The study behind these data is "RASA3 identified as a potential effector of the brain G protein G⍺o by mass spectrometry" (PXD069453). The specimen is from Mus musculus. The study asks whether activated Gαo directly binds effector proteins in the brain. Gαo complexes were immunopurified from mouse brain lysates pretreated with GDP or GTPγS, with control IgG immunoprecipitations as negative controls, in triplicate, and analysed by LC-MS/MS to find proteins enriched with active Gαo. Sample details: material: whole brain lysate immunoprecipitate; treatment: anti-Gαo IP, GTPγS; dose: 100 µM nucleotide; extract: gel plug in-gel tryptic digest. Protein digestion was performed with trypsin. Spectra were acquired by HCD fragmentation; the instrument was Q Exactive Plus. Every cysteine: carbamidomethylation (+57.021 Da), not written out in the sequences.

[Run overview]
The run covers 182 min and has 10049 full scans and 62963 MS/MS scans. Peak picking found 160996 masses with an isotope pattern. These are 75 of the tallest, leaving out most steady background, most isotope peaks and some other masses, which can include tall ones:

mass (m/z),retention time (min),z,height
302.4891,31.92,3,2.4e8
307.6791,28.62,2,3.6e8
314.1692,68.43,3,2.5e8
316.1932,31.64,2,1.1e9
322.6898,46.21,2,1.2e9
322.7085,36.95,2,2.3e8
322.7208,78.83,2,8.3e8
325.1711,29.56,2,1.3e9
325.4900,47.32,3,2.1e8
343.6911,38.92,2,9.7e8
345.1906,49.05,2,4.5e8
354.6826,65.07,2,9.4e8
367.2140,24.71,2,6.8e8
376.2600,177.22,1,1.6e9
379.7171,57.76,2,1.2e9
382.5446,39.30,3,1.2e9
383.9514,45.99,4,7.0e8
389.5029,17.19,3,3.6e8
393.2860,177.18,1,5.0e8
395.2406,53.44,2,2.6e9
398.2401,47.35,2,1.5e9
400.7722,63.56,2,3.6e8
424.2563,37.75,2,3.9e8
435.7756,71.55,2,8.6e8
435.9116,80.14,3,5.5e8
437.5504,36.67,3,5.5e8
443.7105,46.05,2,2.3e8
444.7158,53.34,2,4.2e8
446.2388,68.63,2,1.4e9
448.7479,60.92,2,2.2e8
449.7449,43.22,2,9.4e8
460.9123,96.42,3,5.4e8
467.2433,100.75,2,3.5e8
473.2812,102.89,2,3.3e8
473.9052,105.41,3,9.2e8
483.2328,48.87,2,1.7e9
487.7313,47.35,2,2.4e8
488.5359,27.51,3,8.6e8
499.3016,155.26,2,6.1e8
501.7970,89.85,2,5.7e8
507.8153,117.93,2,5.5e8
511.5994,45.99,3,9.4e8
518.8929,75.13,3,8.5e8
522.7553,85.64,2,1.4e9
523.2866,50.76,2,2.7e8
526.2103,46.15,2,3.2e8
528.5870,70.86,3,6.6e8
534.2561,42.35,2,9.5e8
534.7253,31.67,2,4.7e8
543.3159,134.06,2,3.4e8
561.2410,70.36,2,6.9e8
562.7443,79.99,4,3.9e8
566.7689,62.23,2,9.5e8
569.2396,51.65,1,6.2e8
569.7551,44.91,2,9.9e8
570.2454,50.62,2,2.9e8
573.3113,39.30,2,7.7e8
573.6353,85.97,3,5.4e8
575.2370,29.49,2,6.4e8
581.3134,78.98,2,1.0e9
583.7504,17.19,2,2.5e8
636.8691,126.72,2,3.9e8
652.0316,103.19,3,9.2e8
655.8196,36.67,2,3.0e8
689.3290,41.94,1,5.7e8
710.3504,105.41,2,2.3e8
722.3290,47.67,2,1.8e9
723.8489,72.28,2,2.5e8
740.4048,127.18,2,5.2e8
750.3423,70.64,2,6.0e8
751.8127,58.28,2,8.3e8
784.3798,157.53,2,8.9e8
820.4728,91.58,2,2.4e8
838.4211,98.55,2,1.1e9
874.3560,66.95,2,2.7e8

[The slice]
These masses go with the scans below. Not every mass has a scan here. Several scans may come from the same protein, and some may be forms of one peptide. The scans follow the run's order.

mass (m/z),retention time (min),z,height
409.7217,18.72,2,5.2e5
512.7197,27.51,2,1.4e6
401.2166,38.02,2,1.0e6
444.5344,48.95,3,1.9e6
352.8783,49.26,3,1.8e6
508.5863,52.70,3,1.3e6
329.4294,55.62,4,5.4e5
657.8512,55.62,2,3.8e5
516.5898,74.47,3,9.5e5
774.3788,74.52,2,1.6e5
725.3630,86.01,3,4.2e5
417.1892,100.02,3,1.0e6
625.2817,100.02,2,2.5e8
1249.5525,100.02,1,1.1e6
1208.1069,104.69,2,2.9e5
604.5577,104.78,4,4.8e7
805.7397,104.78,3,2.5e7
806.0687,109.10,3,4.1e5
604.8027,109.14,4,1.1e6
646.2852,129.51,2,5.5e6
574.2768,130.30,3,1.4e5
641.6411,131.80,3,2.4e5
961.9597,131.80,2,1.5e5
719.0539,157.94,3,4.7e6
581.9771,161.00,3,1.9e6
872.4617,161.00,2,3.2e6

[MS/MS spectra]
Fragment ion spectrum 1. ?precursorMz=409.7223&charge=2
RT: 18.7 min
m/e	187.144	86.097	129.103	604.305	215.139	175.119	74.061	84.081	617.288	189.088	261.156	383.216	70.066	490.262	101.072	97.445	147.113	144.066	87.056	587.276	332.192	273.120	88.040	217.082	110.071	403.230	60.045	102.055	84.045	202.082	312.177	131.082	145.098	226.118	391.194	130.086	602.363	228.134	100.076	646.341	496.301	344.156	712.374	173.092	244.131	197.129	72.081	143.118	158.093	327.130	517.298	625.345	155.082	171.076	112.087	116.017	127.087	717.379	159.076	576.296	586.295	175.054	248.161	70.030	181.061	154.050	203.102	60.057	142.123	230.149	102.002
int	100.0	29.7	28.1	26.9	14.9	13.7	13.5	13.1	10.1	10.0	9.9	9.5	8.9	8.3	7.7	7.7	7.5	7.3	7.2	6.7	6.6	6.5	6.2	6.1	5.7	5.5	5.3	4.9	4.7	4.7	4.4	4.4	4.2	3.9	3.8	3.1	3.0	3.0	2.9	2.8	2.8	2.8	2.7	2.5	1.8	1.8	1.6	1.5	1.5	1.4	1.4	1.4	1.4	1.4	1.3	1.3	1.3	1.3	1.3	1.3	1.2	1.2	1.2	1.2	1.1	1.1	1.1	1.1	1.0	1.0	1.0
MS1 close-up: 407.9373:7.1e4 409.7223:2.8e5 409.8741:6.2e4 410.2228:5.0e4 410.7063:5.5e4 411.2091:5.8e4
Sequences that fit: {"TLNSAANK": "near certain, 99%"}
Protein: Protein RUFY3 (Rufy3, Q9D394)
Fragment annotation: 147.113 (y1), 261.156 (y2), 332.192 (y3), 403.230 (y4), 490.262 (y5), 604.305 (y6), 215.139 (b2), 129.103 (y1-18), 130.086 (y1-17), 244.131 (y2-17), 586.295 (y6-18), 587.276 (y6-17), 197.129 (b2-18), 74.061 (a1), 187.144 (a2), 131.082 (int(SA-28)), 159.076 (int(SA)), 202.082 (int(NS)), 228.134 (int(LN)), 273.120 (int(NSA)), 344.156 (int(NSAA)), 60.045 (Imm-S), 84.081 (Imm-K-17), 86.097 (Imm-L/I), 87.056 (Imm-N)

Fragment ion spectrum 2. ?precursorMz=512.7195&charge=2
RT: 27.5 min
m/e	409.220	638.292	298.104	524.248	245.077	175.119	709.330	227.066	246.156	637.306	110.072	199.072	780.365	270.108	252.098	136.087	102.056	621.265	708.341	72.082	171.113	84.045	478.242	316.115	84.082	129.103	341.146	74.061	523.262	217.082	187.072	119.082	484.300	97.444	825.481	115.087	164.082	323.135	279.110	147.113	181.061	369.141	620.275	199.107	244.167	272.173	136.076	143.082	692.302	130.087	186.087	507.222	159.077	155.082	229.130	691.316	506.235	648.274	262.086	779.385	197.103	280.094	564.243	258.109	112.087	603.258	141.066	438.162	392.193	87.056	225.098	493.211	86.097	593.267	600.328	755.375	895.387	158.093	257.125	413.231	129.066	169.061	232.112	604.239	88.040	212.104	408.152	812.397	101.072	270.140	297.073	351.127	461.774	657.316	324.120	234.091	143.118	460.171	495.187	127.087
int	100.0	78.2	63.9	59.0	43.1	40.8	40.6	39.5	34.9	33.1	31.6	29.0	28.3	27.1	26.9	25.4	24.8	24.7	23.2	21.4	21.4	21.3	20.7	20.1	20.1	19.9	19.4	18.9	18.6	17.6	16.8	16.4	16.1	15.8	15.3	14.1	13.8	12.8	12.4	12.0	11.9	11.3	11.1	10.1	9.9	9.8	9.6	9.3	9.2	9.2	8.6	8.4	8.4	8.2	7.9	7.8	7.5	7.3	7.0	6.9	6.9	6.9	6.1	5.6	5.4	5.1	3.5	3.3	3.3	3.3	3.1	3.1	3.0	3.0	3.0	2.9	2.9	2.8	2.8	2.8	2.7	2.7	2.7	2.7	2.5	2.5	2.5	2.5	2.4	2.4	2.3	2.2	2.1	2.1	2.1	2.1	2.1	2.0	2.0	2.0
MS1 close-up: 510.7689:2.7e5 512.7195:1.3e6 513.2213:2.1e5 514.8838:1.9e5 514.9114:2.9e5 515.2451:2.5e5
Sequences that fit: {"EDAANN[Deamidated]YAR": "very likely, 90%", "EDAAN[Deamidated]NYAR": "long shot, 10%"}
These differ only in where the modification sits.
Protein: Tubulin alpha-1A chain (Tuba1a, P68369) (or a close relative)
Fragment annotation for the first candidate: 175.119 (y1), 246.156 (y2), 409.220 (y3), 524.248 (y4), 638.292 (y5), 709.330 (y6), 780.365 (y7), 895.387 (y8), 245.077 (b2), 316.115 (b3), 158.093 (y1-17), 229.130 (y2-17), 392.193 (y3-17), 506.235 (y4-18), 507.222 (y4-17), 621.265 (y5-17), 692.302 (y6-17), 227.066 (b2-18), 298.104 (b3-18), 369.141 (b4-18), 102.056 (a1), 217.082 (a2), 115.087 (int(AA-28)), 143.082 (int(AA)), 159.077 (int(DA-28)), 186.087 (int(AN)), 187.072 (int(DA)), 257.125 (int(AAN)), 258.109 (int(DAA)), 84.045 (Imm-E-18), 87.056 (Imm-N), 88.040 (Imm-D), 112.087 (Imm-R-17), 136.076 (Imm-Y)

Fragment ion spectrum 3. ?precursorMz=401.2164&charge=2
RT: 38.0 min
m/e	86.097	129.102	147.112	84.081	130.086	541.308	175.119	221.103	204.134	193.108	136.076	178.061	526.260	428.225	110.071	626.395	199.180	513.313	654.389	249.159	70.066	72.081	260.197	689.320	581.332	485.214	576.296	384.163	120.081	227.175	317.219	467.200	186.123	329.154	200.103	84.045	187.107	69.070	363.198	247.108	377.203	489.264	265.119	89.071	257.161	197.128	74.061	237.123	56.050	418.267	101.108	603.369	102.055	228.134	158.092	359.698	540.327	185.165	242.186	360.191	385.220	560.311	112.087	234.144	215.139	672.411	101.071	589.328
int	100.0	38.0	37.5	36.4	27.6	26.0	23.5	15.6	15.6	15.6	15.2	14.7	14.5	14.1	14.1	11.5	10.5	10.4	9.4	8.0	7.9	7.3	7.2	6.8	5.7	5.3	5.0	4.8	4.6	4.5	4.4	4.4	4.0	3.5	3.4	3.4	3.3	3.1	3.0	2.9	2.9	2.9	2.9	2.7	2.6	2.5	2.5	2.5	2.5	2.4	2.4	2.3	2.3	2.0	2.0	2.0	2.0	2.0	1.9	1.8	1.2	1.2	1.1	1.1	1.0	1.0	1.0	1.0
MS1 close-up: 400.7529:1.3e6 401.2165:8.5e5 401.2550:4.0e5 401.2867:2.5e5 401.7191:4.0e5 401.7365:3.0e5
Sequences that fit: {"[Delta:H(2)C(2)]-GHYTIGK": "very likely, 90%"}
Protein: Tubulin alpha-1A chain (Tuba1a, P68369) (or a close relative)
Fragment annotation: 147.112 (y1), 204.134 (y2), 317.219 (y3), 418.267 (y4), 581.332 (y5), 359.698 (y6^2+), 84.045 (b1), 221.103 (b2), 384.163 (b3), 485.214 (b4), 129.102 (y1-18), 130.086 (y1-17), 186.123 (y2-18), 187.107 (y2-17), 467.200 (b4-18), 56.050 (a1), 193.108 (a2), 197.128 (int(TI-18)), 215.139 (int(TI)), 237.123 (int(YT-28)), 247.108 (int(YT-18)), 265.119 (int(YT)), 74.061 (Imm-T), 84.081 (Imm-K-17), 86.097 (Imm-L/I), 101.108 (Imm-K), 110.071 (Imm-H), 136.076 (Imm-Y)

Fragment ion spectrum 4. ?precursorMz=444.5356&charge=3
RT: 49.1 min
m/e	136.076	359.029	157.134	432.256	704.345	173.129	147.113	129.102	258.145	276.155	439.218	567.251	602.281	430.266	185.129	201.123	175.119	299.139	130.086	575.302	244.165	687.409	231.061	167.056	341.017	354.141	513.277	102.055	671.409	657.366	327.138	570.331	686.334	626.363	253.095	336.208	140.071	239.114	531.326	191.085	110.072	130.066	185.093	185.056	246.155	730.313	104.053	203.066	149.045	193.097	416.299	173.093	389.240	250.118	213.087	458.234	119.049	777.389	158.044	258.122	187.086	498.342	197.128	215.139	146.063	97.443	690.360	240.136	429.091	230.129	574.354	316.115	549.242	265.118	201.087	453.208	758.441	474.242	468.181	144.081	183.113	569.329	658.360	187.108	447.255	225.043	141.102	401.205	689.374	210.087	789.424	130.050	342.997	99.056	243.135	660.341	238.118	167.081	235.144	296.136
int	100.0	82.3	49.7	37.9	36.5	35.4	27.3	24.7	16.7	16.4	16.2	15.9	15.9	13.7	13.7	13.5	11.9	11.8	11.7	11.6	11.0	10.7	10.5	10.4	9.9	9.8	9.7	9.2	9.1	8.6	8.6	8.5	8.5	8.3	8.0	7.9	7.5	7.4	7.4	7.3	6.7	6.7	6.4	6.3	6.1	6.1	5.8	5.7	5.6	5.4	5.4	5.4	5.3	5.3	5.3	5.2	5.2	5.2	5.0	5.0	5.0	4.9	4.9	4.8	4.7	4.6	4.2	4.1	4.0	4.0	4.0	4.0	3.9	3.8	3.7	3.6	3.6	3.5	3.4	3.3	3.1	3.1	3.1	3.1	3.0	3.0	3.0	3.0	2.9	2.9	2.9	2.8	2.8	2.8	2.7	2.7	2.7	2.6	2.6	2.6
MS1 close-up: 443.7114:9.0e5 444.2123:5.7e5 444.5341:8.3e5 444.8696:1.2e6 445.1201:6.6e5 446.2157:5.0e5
Sequences that fit: {"THDVGGYYYEK": "near certain, 99%"}
Protein: Microtubule-associated protein 1B (Map1b, P14873)
Fragment annotation: 147.113 (y1), 276.155 (y2), 439.218 (y3), 602.281 (y4), 239.114 (b2), 354.141 (b3), 453.208 (b4), 567.251 (b6), 730.313 (b7), 129.102 (y1-18), 130.086 (y1-17), 258.145 (y2-18), 130.066 (y2-17^2+), 549.242 (b6-18), 102.055 (Imm-E), 110.072 (Imm-H), 136.076 (Imm-Y)

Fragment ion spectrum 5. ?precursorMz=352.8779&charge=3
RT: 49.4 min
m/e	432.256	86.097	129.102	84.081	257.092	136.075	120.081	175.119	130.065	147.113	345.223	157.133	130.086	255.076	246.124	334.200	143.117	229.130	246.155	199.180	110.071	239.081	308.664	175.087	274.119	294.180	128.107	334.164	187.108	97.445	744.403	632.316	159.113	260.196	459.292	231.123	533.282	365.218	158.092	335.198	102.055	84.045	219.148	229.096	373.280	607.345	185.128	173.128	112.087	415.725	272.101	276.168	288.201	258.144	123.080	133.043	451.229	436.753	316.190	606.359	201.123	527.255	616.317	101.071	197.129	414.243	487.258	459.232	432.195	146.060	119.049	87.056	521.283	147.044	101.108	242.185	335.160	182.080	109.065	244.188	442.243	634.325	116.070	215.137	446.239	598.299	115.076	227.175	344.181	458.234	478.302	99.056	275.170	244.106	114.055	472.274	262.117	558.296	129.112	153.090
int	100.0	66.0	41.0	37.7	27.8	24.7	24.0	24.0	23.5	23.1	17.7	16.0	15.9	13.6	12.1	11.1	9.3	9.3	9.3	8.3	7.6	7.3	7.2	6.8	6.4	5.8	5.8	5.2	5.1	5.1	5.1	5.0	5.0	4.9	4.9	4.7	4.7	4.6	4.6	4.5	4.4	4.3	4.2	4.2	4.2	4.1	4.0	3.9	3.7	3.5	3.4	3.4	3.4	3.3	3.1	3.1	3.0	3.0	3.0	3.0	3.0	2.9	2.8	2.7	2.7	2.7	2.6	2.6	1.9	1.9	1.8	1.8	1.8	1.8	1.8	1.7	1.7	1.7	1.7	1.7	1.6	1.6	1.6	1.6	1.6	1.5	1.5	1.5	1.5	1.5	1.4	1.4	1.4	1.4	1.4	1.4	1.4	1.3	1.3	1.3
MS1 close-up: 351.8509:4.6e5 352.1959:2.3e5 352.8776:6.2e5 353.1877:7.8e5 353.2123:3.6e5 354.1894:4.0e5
Sequences that fit: {"ALKHELAFK": "near certain, 99%"}
Protein: Protein RUFY3 (Rufy3, Q9D394)
Fragment annotation: 147.113 (y1), 294.180 (y2), 365.218 (y3), 478.302 (y4), 607.345 (y5), 744.403 (y6), 436.753 (y7^2+), 185.128 (b2), 129.102 (y1-18), 130.086 (y1-17), 157.133 (a2), 451.229 (int(HELA)), 84.045 (Imm-E-18), 84.081 (Imm-K-17), 86.097 (Imm-L/I), 101.108 (Imm-K), 102.055 (Imm-E), 110.071 (Imm-H), 120.081 (Imm-F)

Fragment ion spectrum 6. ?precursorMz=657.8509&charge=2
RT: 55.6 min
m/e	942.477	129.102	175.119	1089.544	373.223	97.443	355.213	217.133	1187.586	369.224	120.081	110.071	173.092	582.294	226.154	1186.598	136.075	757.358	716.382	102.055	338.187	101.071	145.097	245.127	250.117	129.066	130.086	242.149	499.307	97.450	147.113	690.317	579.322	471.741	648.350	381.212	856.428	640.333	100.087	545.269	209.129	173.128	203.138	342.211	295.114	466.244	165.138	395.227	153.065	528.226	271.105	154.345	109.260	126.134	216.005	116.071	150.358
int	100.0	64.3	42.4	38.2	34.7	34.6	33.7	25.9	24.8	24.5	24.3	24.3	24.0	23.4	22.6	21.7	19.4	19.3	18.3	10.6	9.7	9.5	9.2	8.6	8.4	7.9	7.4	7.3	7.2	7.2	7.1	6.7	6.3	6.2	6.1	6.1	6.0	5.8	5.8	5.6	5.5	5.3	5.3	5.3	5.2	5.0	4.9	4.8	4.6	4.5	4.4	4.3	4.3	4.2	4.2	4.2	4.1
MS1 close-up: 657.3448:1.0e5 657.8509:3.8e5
Sequences that fit: {"KPFPEHLYQR": "near certain, 99%"}
Protein: Dihydropyrimidinase-related protein 1 (Crmp1, P97427)
Fragment annotation: 175.119 (y1), 466.244 (y3), 579.322 (y4), 716.382 (y5), 942.477 (y7), 471.741 (y7^2+), 1089.544 (y8), 1186.598 (y9), 226.154 (b2), 373.223 (b3), 209.129 (b2-17), 355.213 (b3-18), 582.294 (b5-17), 217.133 (int(PF-28)), 245.127 (int(PF)), 101.071 (Imm-Q), 102.055 (Imm-E), 110.071 (Imm-H), 120.081 (Imm-F), 136.075 (Imm-Y)

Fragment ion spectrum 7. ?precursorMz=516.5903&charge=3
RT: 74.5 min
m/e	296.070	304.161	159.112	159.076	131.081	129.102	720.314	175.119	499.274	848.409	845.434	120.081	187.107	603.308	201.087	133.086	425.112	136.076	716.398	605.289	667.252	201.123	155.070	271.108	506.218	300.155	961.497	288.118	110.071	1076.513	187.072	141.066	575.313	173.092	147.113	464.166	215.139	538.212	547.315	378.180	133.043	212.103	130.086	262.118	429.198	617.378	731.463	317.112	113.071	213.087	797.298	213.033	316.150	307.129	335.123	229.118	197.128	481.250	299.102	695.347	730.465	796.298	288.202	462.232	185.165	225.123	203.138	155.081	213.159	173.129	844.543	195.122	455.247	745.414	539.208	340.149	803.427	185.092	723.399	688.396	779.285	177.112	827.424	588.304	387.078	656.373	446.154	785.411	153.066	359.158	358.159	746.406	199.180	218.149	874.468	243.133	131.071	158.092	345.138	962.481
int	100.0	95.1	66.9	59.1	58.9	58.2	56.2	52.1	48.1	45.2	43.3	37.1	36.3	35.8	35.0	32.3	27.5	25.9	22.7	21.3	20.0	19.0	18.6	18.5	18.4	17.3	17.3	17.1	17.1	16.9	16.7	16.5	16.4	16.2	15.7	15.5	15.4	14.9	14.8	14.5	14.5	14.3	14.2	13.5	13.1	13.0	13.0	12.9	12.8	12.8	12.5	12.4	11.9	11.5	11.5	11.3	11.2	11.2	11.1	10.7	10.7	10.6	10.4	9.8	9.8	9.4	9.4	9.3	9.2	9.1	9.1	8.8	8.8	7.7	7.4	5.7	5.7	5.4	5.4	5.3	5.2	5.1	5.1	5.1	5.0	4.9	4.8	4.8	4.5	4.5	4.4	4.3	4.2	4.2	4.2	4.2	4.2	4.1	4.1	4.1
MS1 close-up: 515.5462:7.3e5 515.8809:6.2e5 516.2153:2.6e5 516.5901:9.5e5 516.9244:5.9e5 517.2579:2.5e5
Sequences that fit: {"ASAELDIKDVSDER": "near certain, 99%"}
Protein: Microtubule-associated protein 1B (Map1b, P14873)
Fragment annotation: 175.119 (y1), 304.161 (y2), 506.218 (y4), 605.289 (y5), 720.314 (y6), 848.409 (y7), 961.497 (y8), 481.250 (y8^2+), 1076.513 (y9), 695.347 (y12^2+), 159.076 (b2), 359.158 (b4), 158.092 (y1-17), 141.066 (b2-18), 212.103 (b3-18), 131.081 (a2), 288.118 (int(SAE)), 340.149 (int(ELD-18)), 358.159 (int(ELD)), 429.198 (int(AELD))

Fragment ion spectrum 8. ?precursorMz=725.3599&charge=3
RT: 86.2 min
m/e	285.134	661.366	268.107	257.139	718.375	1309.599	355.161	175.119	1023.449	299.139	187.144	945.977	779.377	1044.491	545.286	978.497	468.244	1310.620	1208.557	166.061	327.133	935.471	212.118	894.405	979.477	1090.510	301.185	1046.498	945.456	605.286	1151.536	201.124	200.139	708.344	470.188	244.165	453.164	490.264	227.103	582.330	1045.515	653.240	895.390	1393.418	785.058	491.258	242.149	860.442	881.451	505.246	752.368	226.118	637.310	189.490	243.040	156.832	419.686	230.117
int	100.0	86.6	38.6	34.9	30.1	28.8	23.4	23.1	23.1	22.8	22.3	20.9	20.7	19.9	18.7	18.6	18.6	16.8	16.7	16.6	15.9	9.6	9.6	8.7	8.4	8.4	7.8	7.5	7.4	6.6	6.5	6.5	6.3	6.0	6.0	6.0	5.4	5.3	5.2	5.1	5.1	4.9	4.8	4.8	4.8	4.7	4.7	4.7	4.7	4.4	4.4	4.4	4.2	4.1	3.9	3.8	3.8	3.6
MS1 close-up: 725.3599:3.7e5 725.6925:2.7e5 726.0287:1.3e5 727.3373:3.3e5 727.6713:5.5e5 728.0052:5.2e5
Sequences that fit: {"FHPEQLITGKEDAANNYAR": "near certain, 99%"}
Protein: Tubulin alpha-1A chain (Tuba1a, P68369) (or a close relative)
Fragment annotation: 175.119 (y1), 637.310 (y5), 708.344 (y6), 779.377 (y7), 894.405 (y8), 1023.449 (y9), 1151.536 (y10), 1208.557 (y11), 1309.599 (y12), 945.456 (y17^2+), 285.134 (b2), 752.368 (b6), 257.139 (a2), 355.161 (int(PEQ)), 468.244 (int(PEQL))

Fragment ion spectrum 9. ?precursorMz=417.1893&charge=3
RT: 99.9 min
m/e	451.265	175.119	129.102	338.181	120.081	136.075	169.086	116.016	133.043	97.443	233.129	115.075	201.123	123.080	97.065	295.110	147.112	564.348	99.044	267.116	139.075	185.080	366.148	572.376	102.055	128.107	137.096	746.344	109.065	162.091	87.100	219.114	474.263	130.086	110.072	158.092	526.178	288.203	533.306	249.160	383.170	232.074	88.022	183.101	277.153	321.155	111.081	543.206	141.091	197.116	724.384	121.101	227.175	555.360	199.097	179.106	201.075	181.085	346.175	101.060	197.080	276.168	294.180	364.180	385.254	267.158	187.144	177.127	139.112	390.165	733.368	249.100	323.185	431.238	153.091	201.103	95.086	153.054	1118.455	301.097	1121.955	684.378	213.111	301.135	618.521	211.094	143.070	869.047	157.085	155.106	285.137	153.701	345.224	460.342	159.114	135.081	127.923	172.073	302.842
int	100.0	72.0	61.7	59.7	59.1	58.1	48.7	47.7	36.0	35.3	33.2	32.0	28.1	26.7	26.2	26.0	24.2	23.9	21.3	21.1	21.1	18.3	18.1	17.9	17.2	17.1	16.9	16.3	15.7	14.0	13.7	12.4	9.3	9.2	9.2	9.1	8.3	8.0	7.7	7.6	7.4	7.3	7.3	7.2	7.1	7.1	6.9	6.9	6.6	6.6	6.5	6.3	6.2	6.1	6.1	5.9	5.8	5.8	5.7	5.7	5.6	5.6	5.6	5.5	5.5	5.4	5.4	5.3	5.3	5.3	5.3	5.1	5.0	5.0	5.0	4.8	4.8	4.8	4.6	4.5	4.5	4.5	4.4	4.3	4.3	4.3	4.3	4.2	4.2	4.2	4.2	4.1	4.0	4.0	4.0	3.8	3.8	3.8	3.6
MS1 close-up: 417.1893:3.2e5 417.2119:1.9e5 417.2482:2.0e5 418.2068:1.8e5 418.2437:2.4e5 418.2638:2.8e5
Sequences that fit: {"YMACCLLYR": "near certain, 99%"}
Protein: Tubulin alpha-1A chain (Tuba1a, P68369) (or a close relative)
Fragment annotation: 175.119 (y1), 338.181 (y2), 451.265 (y3), 564.348 (y4), 724.384 (y5), 295.110 (b2), 366.148 (b3), 526.178 (b4), 158.092 (y1-17), 321.155 (y2-17), 267.116 (a2), 133.043 (Imm-C(cam)), 136.075 (Imm-Y)

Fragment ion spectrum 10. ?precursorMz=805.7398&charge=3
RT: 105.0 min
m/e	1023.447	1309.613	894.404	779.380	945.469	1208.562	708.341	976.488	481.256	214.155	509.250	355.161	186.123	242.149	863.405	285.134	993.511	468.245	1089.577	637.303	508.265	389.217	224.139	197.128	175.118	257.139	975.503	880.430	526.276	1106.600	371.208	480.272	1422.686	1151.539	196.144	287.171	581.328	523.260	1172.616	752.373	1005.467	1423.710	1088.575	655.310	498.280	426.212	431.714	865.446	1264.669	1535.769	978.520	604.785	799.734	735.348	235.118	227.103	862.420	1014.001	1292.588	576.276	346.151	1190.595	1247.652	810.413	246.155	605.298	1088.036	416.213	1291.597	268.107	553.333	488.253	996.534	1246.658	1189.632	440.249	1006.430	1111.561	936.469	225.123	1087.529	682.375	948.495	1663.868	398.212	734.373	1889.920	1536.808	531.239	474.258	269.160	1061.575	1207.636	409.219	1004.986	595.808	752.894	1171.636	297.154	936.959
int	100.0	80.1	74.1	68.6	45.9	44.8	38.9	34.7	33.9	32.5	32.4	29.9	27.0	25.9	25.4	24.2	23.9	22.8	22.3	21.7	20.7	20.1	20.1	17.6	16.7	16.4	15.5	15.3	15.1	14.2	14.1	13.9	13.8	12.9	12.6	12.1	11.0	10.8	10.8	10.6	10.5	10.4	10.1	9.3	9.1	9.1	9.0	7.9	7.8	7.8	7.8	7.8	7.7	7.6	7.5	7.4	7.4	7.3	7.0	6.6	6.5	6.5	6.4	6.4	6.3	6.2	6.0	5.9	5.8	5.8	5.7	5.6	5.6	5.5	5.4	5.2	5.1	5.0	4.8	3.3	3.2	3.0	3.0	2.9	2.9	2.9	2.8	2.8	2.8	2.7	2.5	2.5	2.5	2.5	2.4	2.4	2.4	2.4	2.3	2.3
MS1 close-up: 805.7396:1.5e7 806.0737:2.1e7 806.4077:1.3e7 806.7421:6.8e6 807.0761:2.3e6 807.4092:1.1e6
Compared with scan 8, this peptide measures about 241.14 Da heavier. Recurring here: scan 8's y6, y7, y8, y9, y10, y11, y12 and y17^2+. Moved by the same mass: scan 8's b2 to 526.276 (b4 here), b6 to 993.511 (b8 here).
Sequences that fit: {"QLFHPEQLITGKEDAANNYAR": "near certain, 99%"}
Protein: Tubulin alpha-1A chain (Tuba1a, P68369) (or a close relative)
Fragment annotation: 175.118 (y1), 246.155 (y2), 409.219 (y3), 523.260 (y4), 637.303 (y5), 708.341 (y6), 779.380 (y7), 894.404 (y8), 1023.447 (y9), 1151.539 (y10), 576.276 (y10^2+), 1208.562 (y11), 604.785 (y11^2+), 1309.613 (y12), 655.310 (y12^2+), 1422.686 (y13), 1535.769 (y14), 1889.920 (y17), 945.469 (y17^2+), 1014.001 (y18^2+), 1087.529 (y19^2+), 242.149 (b2), 389.217 (b3), 526.276 (b4), 752.373 (b6), 880.430 (b7), 993.511 (b8), 1106.600 (b9), 1207.636 (b10), 1264.669 (b11), 1006.430 (y9-17), 1291.597 (y12-18), 1292.588 (y12-17), 936.469 (y17-18^2+), 936.959 (y17-17^2+), 1004.986 (y18-18^2+), 224.139 (b2-18), 225.123 (b2-17), 371.208 (b3-18), 508.265 (b4-18), 509.250 (b4-17), 735.348 (b6-17), 862.420 (b7-18), 863.405 (b7-17), 431.714 (b7-18^2+), 975.503 (b8-18), 976.488 (b8-17), 488.253 (b8-18^2+), 1088.575 (b9-18), 1089.577 (b9-17), 1189.632 (b10-18), 595.808 (b10-17^2+), 1246.658 (b11-18), 1247.652 (b11-17), 752.894 (b13-17^2+), 810.413 (b14-17^2+), 214.155 (a2), 498.280 (a4), 799.734 (precursor-18^3+), 186.123 (int(GK)), 227.103 (int(PE)), 235.118 (int(HP)), 257.139 (int(FH-28)), 269.160 (int(TGK-18)), 285.134 (int(FH)), 287.171 (int(TGK)), 355.161 (int(PEQ)), 416.213 (int(TGKE)), 468.245 (int(PEQL)), 581.328 (int(PEQLI)), 682.375 (int(PEQLIT)), 1088.036 (y19^2+ isotope)

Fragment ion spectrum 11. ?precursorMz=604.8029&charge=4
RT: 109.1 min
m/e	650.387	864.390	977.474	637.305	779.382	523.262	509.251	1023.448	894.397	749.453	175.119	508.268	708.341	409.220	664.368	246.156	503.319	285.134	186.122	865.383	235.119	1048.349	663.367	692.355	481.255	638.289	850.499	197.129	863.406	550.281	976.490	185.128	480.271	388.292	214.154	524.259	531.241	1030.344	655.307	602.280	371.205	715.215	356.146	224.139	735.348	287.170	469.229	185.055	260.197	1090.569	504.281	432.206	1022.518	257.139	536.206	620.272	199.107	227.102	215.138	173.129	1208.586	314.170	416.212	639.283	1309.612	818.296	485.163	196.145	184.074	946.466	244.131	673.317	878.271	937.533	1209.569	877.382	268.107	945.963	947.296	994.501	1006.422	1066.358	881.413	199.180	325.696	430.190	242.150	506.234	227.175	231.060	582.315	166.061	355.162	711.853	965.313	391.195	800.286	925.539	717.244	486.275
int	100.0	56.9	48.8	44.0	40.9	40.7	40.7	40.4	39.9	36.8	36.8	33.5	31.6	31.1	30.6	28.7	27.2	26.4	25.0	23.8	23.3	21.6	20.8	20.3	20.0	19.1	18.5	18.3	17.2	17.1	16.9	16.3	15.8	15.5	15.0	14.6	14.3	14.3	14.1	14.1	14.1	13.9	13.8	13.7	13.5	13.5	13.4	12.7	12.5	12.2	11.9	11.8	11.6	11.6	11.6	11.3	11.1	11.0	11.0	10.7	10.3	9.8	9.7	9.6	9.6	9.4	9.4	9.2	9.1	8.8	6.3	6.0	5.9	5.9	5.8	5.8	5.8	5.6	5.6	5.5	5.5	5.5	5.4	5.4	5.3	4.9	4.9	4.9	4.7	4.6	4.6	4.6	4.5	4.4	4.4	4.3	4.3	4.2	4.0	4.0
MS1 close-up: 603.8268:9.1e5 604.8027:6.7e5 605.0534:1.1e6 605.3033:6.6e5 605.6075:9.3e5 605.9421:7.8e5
Relative to scan 10, this peptide measures about 0.98 Da heavier. Recurring here: scan 10's y4, y5, y6, y7, y8, y9, y12 and y12^2+. Moved by the same mass, divided by the ion's charge: scan 10's b7 to 881.413, b8 to 994.501, y17^2+ to 945.963.
Sequences that fit: {"QLFHPEQ[Deamidated]LITGKEDAANNYAR": "very likely, 95%"}
Protein: Tubulin alpha-1A chain (Tuba1a, P68369) (or a close relative)
Fragment annotation: 175.119 (y1), 246.156 (y2), 409.220 (y3), 523.262 (y4), 637.305 (y5), 708.341 (y6), 779.382 (y7), 894.397 (y8), 1023.448 (y9), 1309.612 (y12), 655.307 (y12^2+), 711.853 (y13^2+), 945.963 (y17^2+), 242.150 (b2), 881.413 (b7), 994.501 (b8), 508.268 (b13^3+), 506.234 (y4-17), 620.272 (y5-17), 877.382 (y8-17), 1006.422 (y9-17), 224.139 (b2-18), 371.205 (b3-18), 509.251 (b4-17), 735.348 (b6-17), 863.406 (b7-18), 864.390 (b7-17), 432.206 (b7-18^2+), 976.490 (b8-18), 977.474 (b8-17), 214.154 (a2), 186.122 (int(GK)), 197.129 (int(IT-18)), 199.107 (int(PE-28)), 199.180 (int(LI-28)), 215.138 (int(IT)), 227.102 (int(PE)), 227.175 (int(LI)), 235.119 (int(HP)), 257.139 (int(FH-28)), 285.134 (int(FH)), 287.170 (int(TGK)), 356.146 (int(PEQ[Deamidated])), 416.212 (int(TGKE)), 430.190 (int(GKED)), 469.229 (int(PEQ[Deamidated]L)), 582.315 (int(PEQ[Deamidated]LI)), 946.466 (y17^2+ isotope)

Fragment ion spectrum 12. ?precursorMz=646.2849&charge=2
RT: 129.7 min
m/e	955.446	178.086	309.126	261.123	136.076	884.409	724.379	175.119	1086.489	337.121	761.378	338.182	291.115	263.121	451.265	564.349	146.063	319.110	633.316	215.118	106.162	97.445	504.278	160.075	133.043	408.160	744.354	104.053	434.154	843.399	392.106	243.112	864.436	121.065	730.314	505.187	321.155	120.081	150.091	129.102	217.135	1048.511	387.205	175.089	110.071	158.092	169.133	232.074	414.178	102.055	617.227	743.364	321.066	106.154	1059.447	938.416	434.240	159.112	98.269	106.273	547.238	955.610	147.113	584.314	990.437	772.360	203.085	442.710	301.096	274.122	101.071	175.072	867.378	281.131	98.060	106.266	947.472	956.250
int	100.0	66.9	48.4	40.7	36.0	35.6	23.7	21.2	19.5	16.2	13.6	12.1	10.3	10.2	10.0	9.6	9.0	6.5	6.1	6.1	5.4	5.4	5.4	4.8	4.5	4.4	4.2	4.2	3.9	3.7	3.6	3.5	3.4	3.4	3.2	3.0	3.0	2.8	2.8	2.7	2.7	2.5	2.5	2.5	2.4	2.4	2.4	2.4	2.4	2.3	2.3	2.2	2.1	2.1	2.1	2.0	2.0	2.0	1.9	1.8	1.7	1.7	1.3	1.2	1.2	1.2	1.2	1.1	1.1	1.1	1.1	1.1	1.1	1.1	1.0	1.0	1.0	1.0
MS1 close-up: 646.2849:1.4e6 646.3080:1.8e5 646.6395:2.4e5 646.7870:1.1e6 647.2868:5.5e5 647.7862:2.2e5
Relative to scan 9, this peptide measures about 42.01 Da heavier. Recurring here: that scan's y1, y2, y3, y4 and y5. Moved by the same mass: scan 9's b2 to 337.121, b3 to 408.160.
Sequences that fit: {"[Acetyl]-YMACCLLYR": "very likely, 85%"}
Protein: Tubulin alpha-1A chain (Tuba1a, P68369) (or a close relative)
Fragment annotation: 175.119 (y1), 338.182 (y2), 451.265 (y3), 564.349 (y4), 724.379 (y5), 884.409 (y6), 442.710 (y6^2+), 955.446 (y7), 1086.489 (y8), 337.121 (b2), 408.160 (b3), 158.092 (y1-17), 321.155 (y2-17), 434.240 (y3-17), 867.378 (y6-17), 938.416 (y7-17), 319.110 (b2-18), 178.086 (a1), 309.126 (a2), 175.089 (int(MA-28)), 203.085 (int(MA)), 232.074 (int(AC)), 274.122 (int(CL)), 321.066 (int(CC)), 387.205 (int(CLL)), 392.106 (int(ACC)), 434.154 (int(CCL)), 505.187 (int(ACCL)), 547.238 (int(CCLL)), 104.053 (Imm-M), 133.043 (Imm-C(cam)), 136.076 (Imm-Y)

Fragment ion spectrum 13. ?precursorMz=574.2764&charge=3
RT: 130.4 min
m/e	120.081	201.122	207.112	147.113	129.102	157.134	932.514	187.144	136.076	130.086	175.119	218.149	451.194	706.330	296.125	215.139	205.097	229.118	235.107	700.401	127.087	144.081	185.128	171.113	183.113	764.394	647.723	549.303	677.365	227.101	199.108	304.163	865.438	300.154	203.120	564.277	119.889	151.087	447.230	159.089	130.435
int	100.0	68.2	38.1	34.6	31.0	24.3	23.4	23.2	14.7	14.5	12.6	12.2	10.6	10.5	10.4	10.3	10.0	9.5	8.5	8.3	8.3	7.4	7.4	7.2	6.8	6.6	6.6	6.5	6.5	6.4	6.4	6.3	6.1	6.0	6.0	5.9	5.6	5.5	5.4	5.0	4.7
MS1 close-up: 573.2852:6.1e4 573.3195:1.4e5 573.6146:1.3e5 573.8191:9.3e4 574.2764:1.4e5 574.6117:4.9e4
Sequences that fit: {"SFGGGTGSGFTSLLM[Oxidation]ER via the M+1 peak": "very likely, 90%"}
Protein: Tubulin alpha-1A chain (Tuba1a, P68369) (or a close relative)
Fragment annotation: 175.119 (y1), 304.163 (y2), 451.194 (y3), 564.277 (y4), 677.365 (y5), 764.394 (y6), 865.438 (y7), 235.107 (b2), 700.401 (y6-64), 706.330 (y14-17^2+), 207.112 (a2), 120.081 (Imm-F)

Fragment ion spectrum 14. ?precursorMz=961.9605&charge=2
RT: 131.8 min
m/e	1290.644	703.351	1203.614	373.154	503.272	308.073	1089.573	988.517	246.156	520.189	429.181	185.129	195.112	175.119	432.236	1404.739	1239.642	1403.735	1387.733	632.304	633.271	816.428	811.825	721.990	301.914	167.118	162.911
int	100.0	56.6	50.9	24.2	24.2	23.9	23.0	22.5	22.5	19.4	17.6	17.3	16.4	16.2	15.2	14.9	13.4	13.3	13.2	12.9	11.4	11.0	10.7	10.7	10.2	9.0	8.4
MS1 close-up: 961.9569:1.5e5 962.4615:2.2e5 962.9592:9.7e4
Sequences that fit: {"[Acetyl]-AVCM[Oxidation]LSNTTAIAEAWAR": "very likely, 85%"}
Protein: Tubulin alpha-1A chain (Tuba1a, P68369) (or a close relative)
Fragment annotation: 175.119 (y1), 246.156 (y2), 432.236 (y3), 503.272 (y4), 703.351 (y6), 816.428 (y7), 988.517 (y9), 1089.573 (y10), 1203.614 (y11), 1290.644 (y12), 1403.735 (y13), 373.154 (b3), 520.189 (b4), 633.271 (b5), 195.112 (b2-18), 185.129 (a2), 308.073 (int(CM[Oxidation])), 1404.739 (y13 isotope)

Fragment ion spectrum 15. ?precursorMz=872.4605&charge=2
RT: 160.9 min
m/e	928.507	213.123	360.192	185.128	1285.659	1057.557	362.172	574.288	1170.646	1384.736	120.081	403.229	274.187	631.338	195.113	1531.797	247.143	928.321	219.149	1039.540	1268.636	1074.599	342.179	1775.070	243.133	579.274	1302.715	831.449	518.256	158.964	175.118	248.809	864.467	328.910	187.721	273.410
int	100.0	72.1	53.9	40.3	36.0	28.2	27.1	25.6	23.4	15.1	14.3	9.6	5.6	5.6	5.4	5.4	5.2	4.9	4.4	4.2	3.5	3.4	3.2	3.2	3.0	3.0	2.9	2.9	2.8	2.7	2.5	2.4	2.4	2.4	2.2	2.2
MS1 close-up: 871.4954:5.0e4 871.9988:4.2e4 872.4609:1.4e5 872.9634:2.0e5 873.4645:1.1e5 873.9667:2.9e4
Sequences that fit: {"[Acetyl]-AVFVDLEPTVIDEVR": "very likely, 85%"}
Protein: Tubulin alpha-1A chain (Tuba1a, P68369) (or a close relative)
Fragment annotation: 175.118 (y1), 274.187 (y2), 403.229 (y3), 518.256 (y4), 631.338 (y5), 831.449 (y7), 928.507 (y8), 1057.557 (y9), 1170.646 (y10), 1285.659 (y11), 1384.736 (y12), 1531.797 (y13), 213.123 (b2), 360.192 (b3), 574.288 (b5), 1039.540 (y9-18), 1268.636 (y11-17), 195.113 (b2-18), 342.179 (b3-18), 185.128 (a2), 219.149 (int(VF-28)), 243.133 (int(LE)), 247.143 (int(VF)), 362.172 (int(FVD)), 120.081 (Imm-F)

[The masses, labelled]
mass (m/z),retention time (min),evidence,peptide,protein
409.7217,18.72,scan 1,TLNSAANK,Rufy3
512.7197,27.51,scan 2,EDAANN[Deamidated]YAR (site uncertain),Tuba1a (or a close relative)
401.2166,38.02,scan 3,[Delta:H(2)C(2)]-GHYTIGK,Tuba1a (or a close relative)
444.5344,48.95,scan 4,THDVGGYYYEK,Map1b
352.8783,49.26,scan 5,ALKHELAFK,Rufy3
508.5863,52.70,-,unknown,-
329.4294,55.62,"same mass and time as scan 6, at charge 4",KPFPEHLYQR,Crmp1
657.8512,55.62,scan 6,KPFPEHLYQR,Crmp1
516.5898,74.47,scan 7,ASAELDIKDVSDER,Map1b
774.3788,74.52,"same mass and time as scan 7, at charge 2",ASAELDIKDVSDER,Map1b
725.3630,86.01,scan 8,FHPEQLITGKEDAANNYAR,Tuba1a (or a close relative)
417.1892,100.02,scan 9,YMACCLLYR,Tuba1a (or a close relative)
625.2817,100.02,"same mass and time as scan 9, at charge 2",YMACCLLYR,Tuba1a (or a close relative)
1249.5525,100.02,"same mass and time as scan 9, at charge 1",YMACCLLYR,Tuba1a (or a close relative)
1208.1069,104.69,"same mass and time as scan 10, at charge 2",QLFHPEQLITGKEDAANNYAR,Tuba1a (or a close relative)
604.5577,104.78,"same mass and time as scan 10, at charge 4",QLFHPEQLITGKEDAANNYAR,Tuba1a (or a close relative)
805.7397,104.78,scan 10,QLFHPEQLITGKEDAANNYAR,Tuba1a (or a close relative)
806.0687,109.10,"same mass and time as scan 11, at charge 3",QLFHPEQ[Deamidated]LITGKEDAANNYAR,Tuba1a (or a close relative)
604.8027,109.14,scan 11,QLFHPEQ[Deamidated]LITGKEDAANNYAR,Tuba1a (or a close relative)
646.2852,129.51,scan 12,[Acetyl]-YMACCLLYR,Tuba1a (or a close relative)
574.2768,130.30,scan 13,SFGGGTGSGFTSLLM[Oxidation]ER via the M+1 peak,Tuba1a (or a close relative)
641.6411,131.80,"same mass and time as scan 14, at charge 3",[Acetyl]-AVCM[Oxidation]LSNTTAIAEAWAR,Tuba1a (or a close relative)
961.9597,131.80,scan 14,[Acetyl]-AVCM[Oxidation]LSNTTAIAEAWAR,Tuba1a (or a close relative)
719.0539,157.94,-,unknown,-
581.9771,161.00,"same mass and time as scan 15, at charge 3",[Acetyl]-AVFVDLEPTVIDEVR,Tuba1a (or a close relative)
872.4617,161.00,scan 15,[Acetyl]-AVFVDLEPTVIDEVR,Tuba1a (or a close relative)

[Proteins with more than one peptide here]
- Scans 1 and 5: 2 peptides of Protein RUFY3 (Rufy3, Q9D394). These scans cover residues 403-411 and 456-463 of its 469 residues.
- Scans 2, 3, 8, 9, 10, 11, 12, 13, 14 and 15: 8 peptides of Tubulin alpha-1A chain (Tuba1a, P68369). These scans cover residues 65-79, 85-112, 140-156, 312-320 and 374-390 of its 451 residues. Each could also come from a close relative.
- Scans 4 and 7: 2 peptides of Microtubule-associated protein 1B (Map1b, P14873). These scans cover residues 1232-1245 and 1894-1904 of its 2464 residues.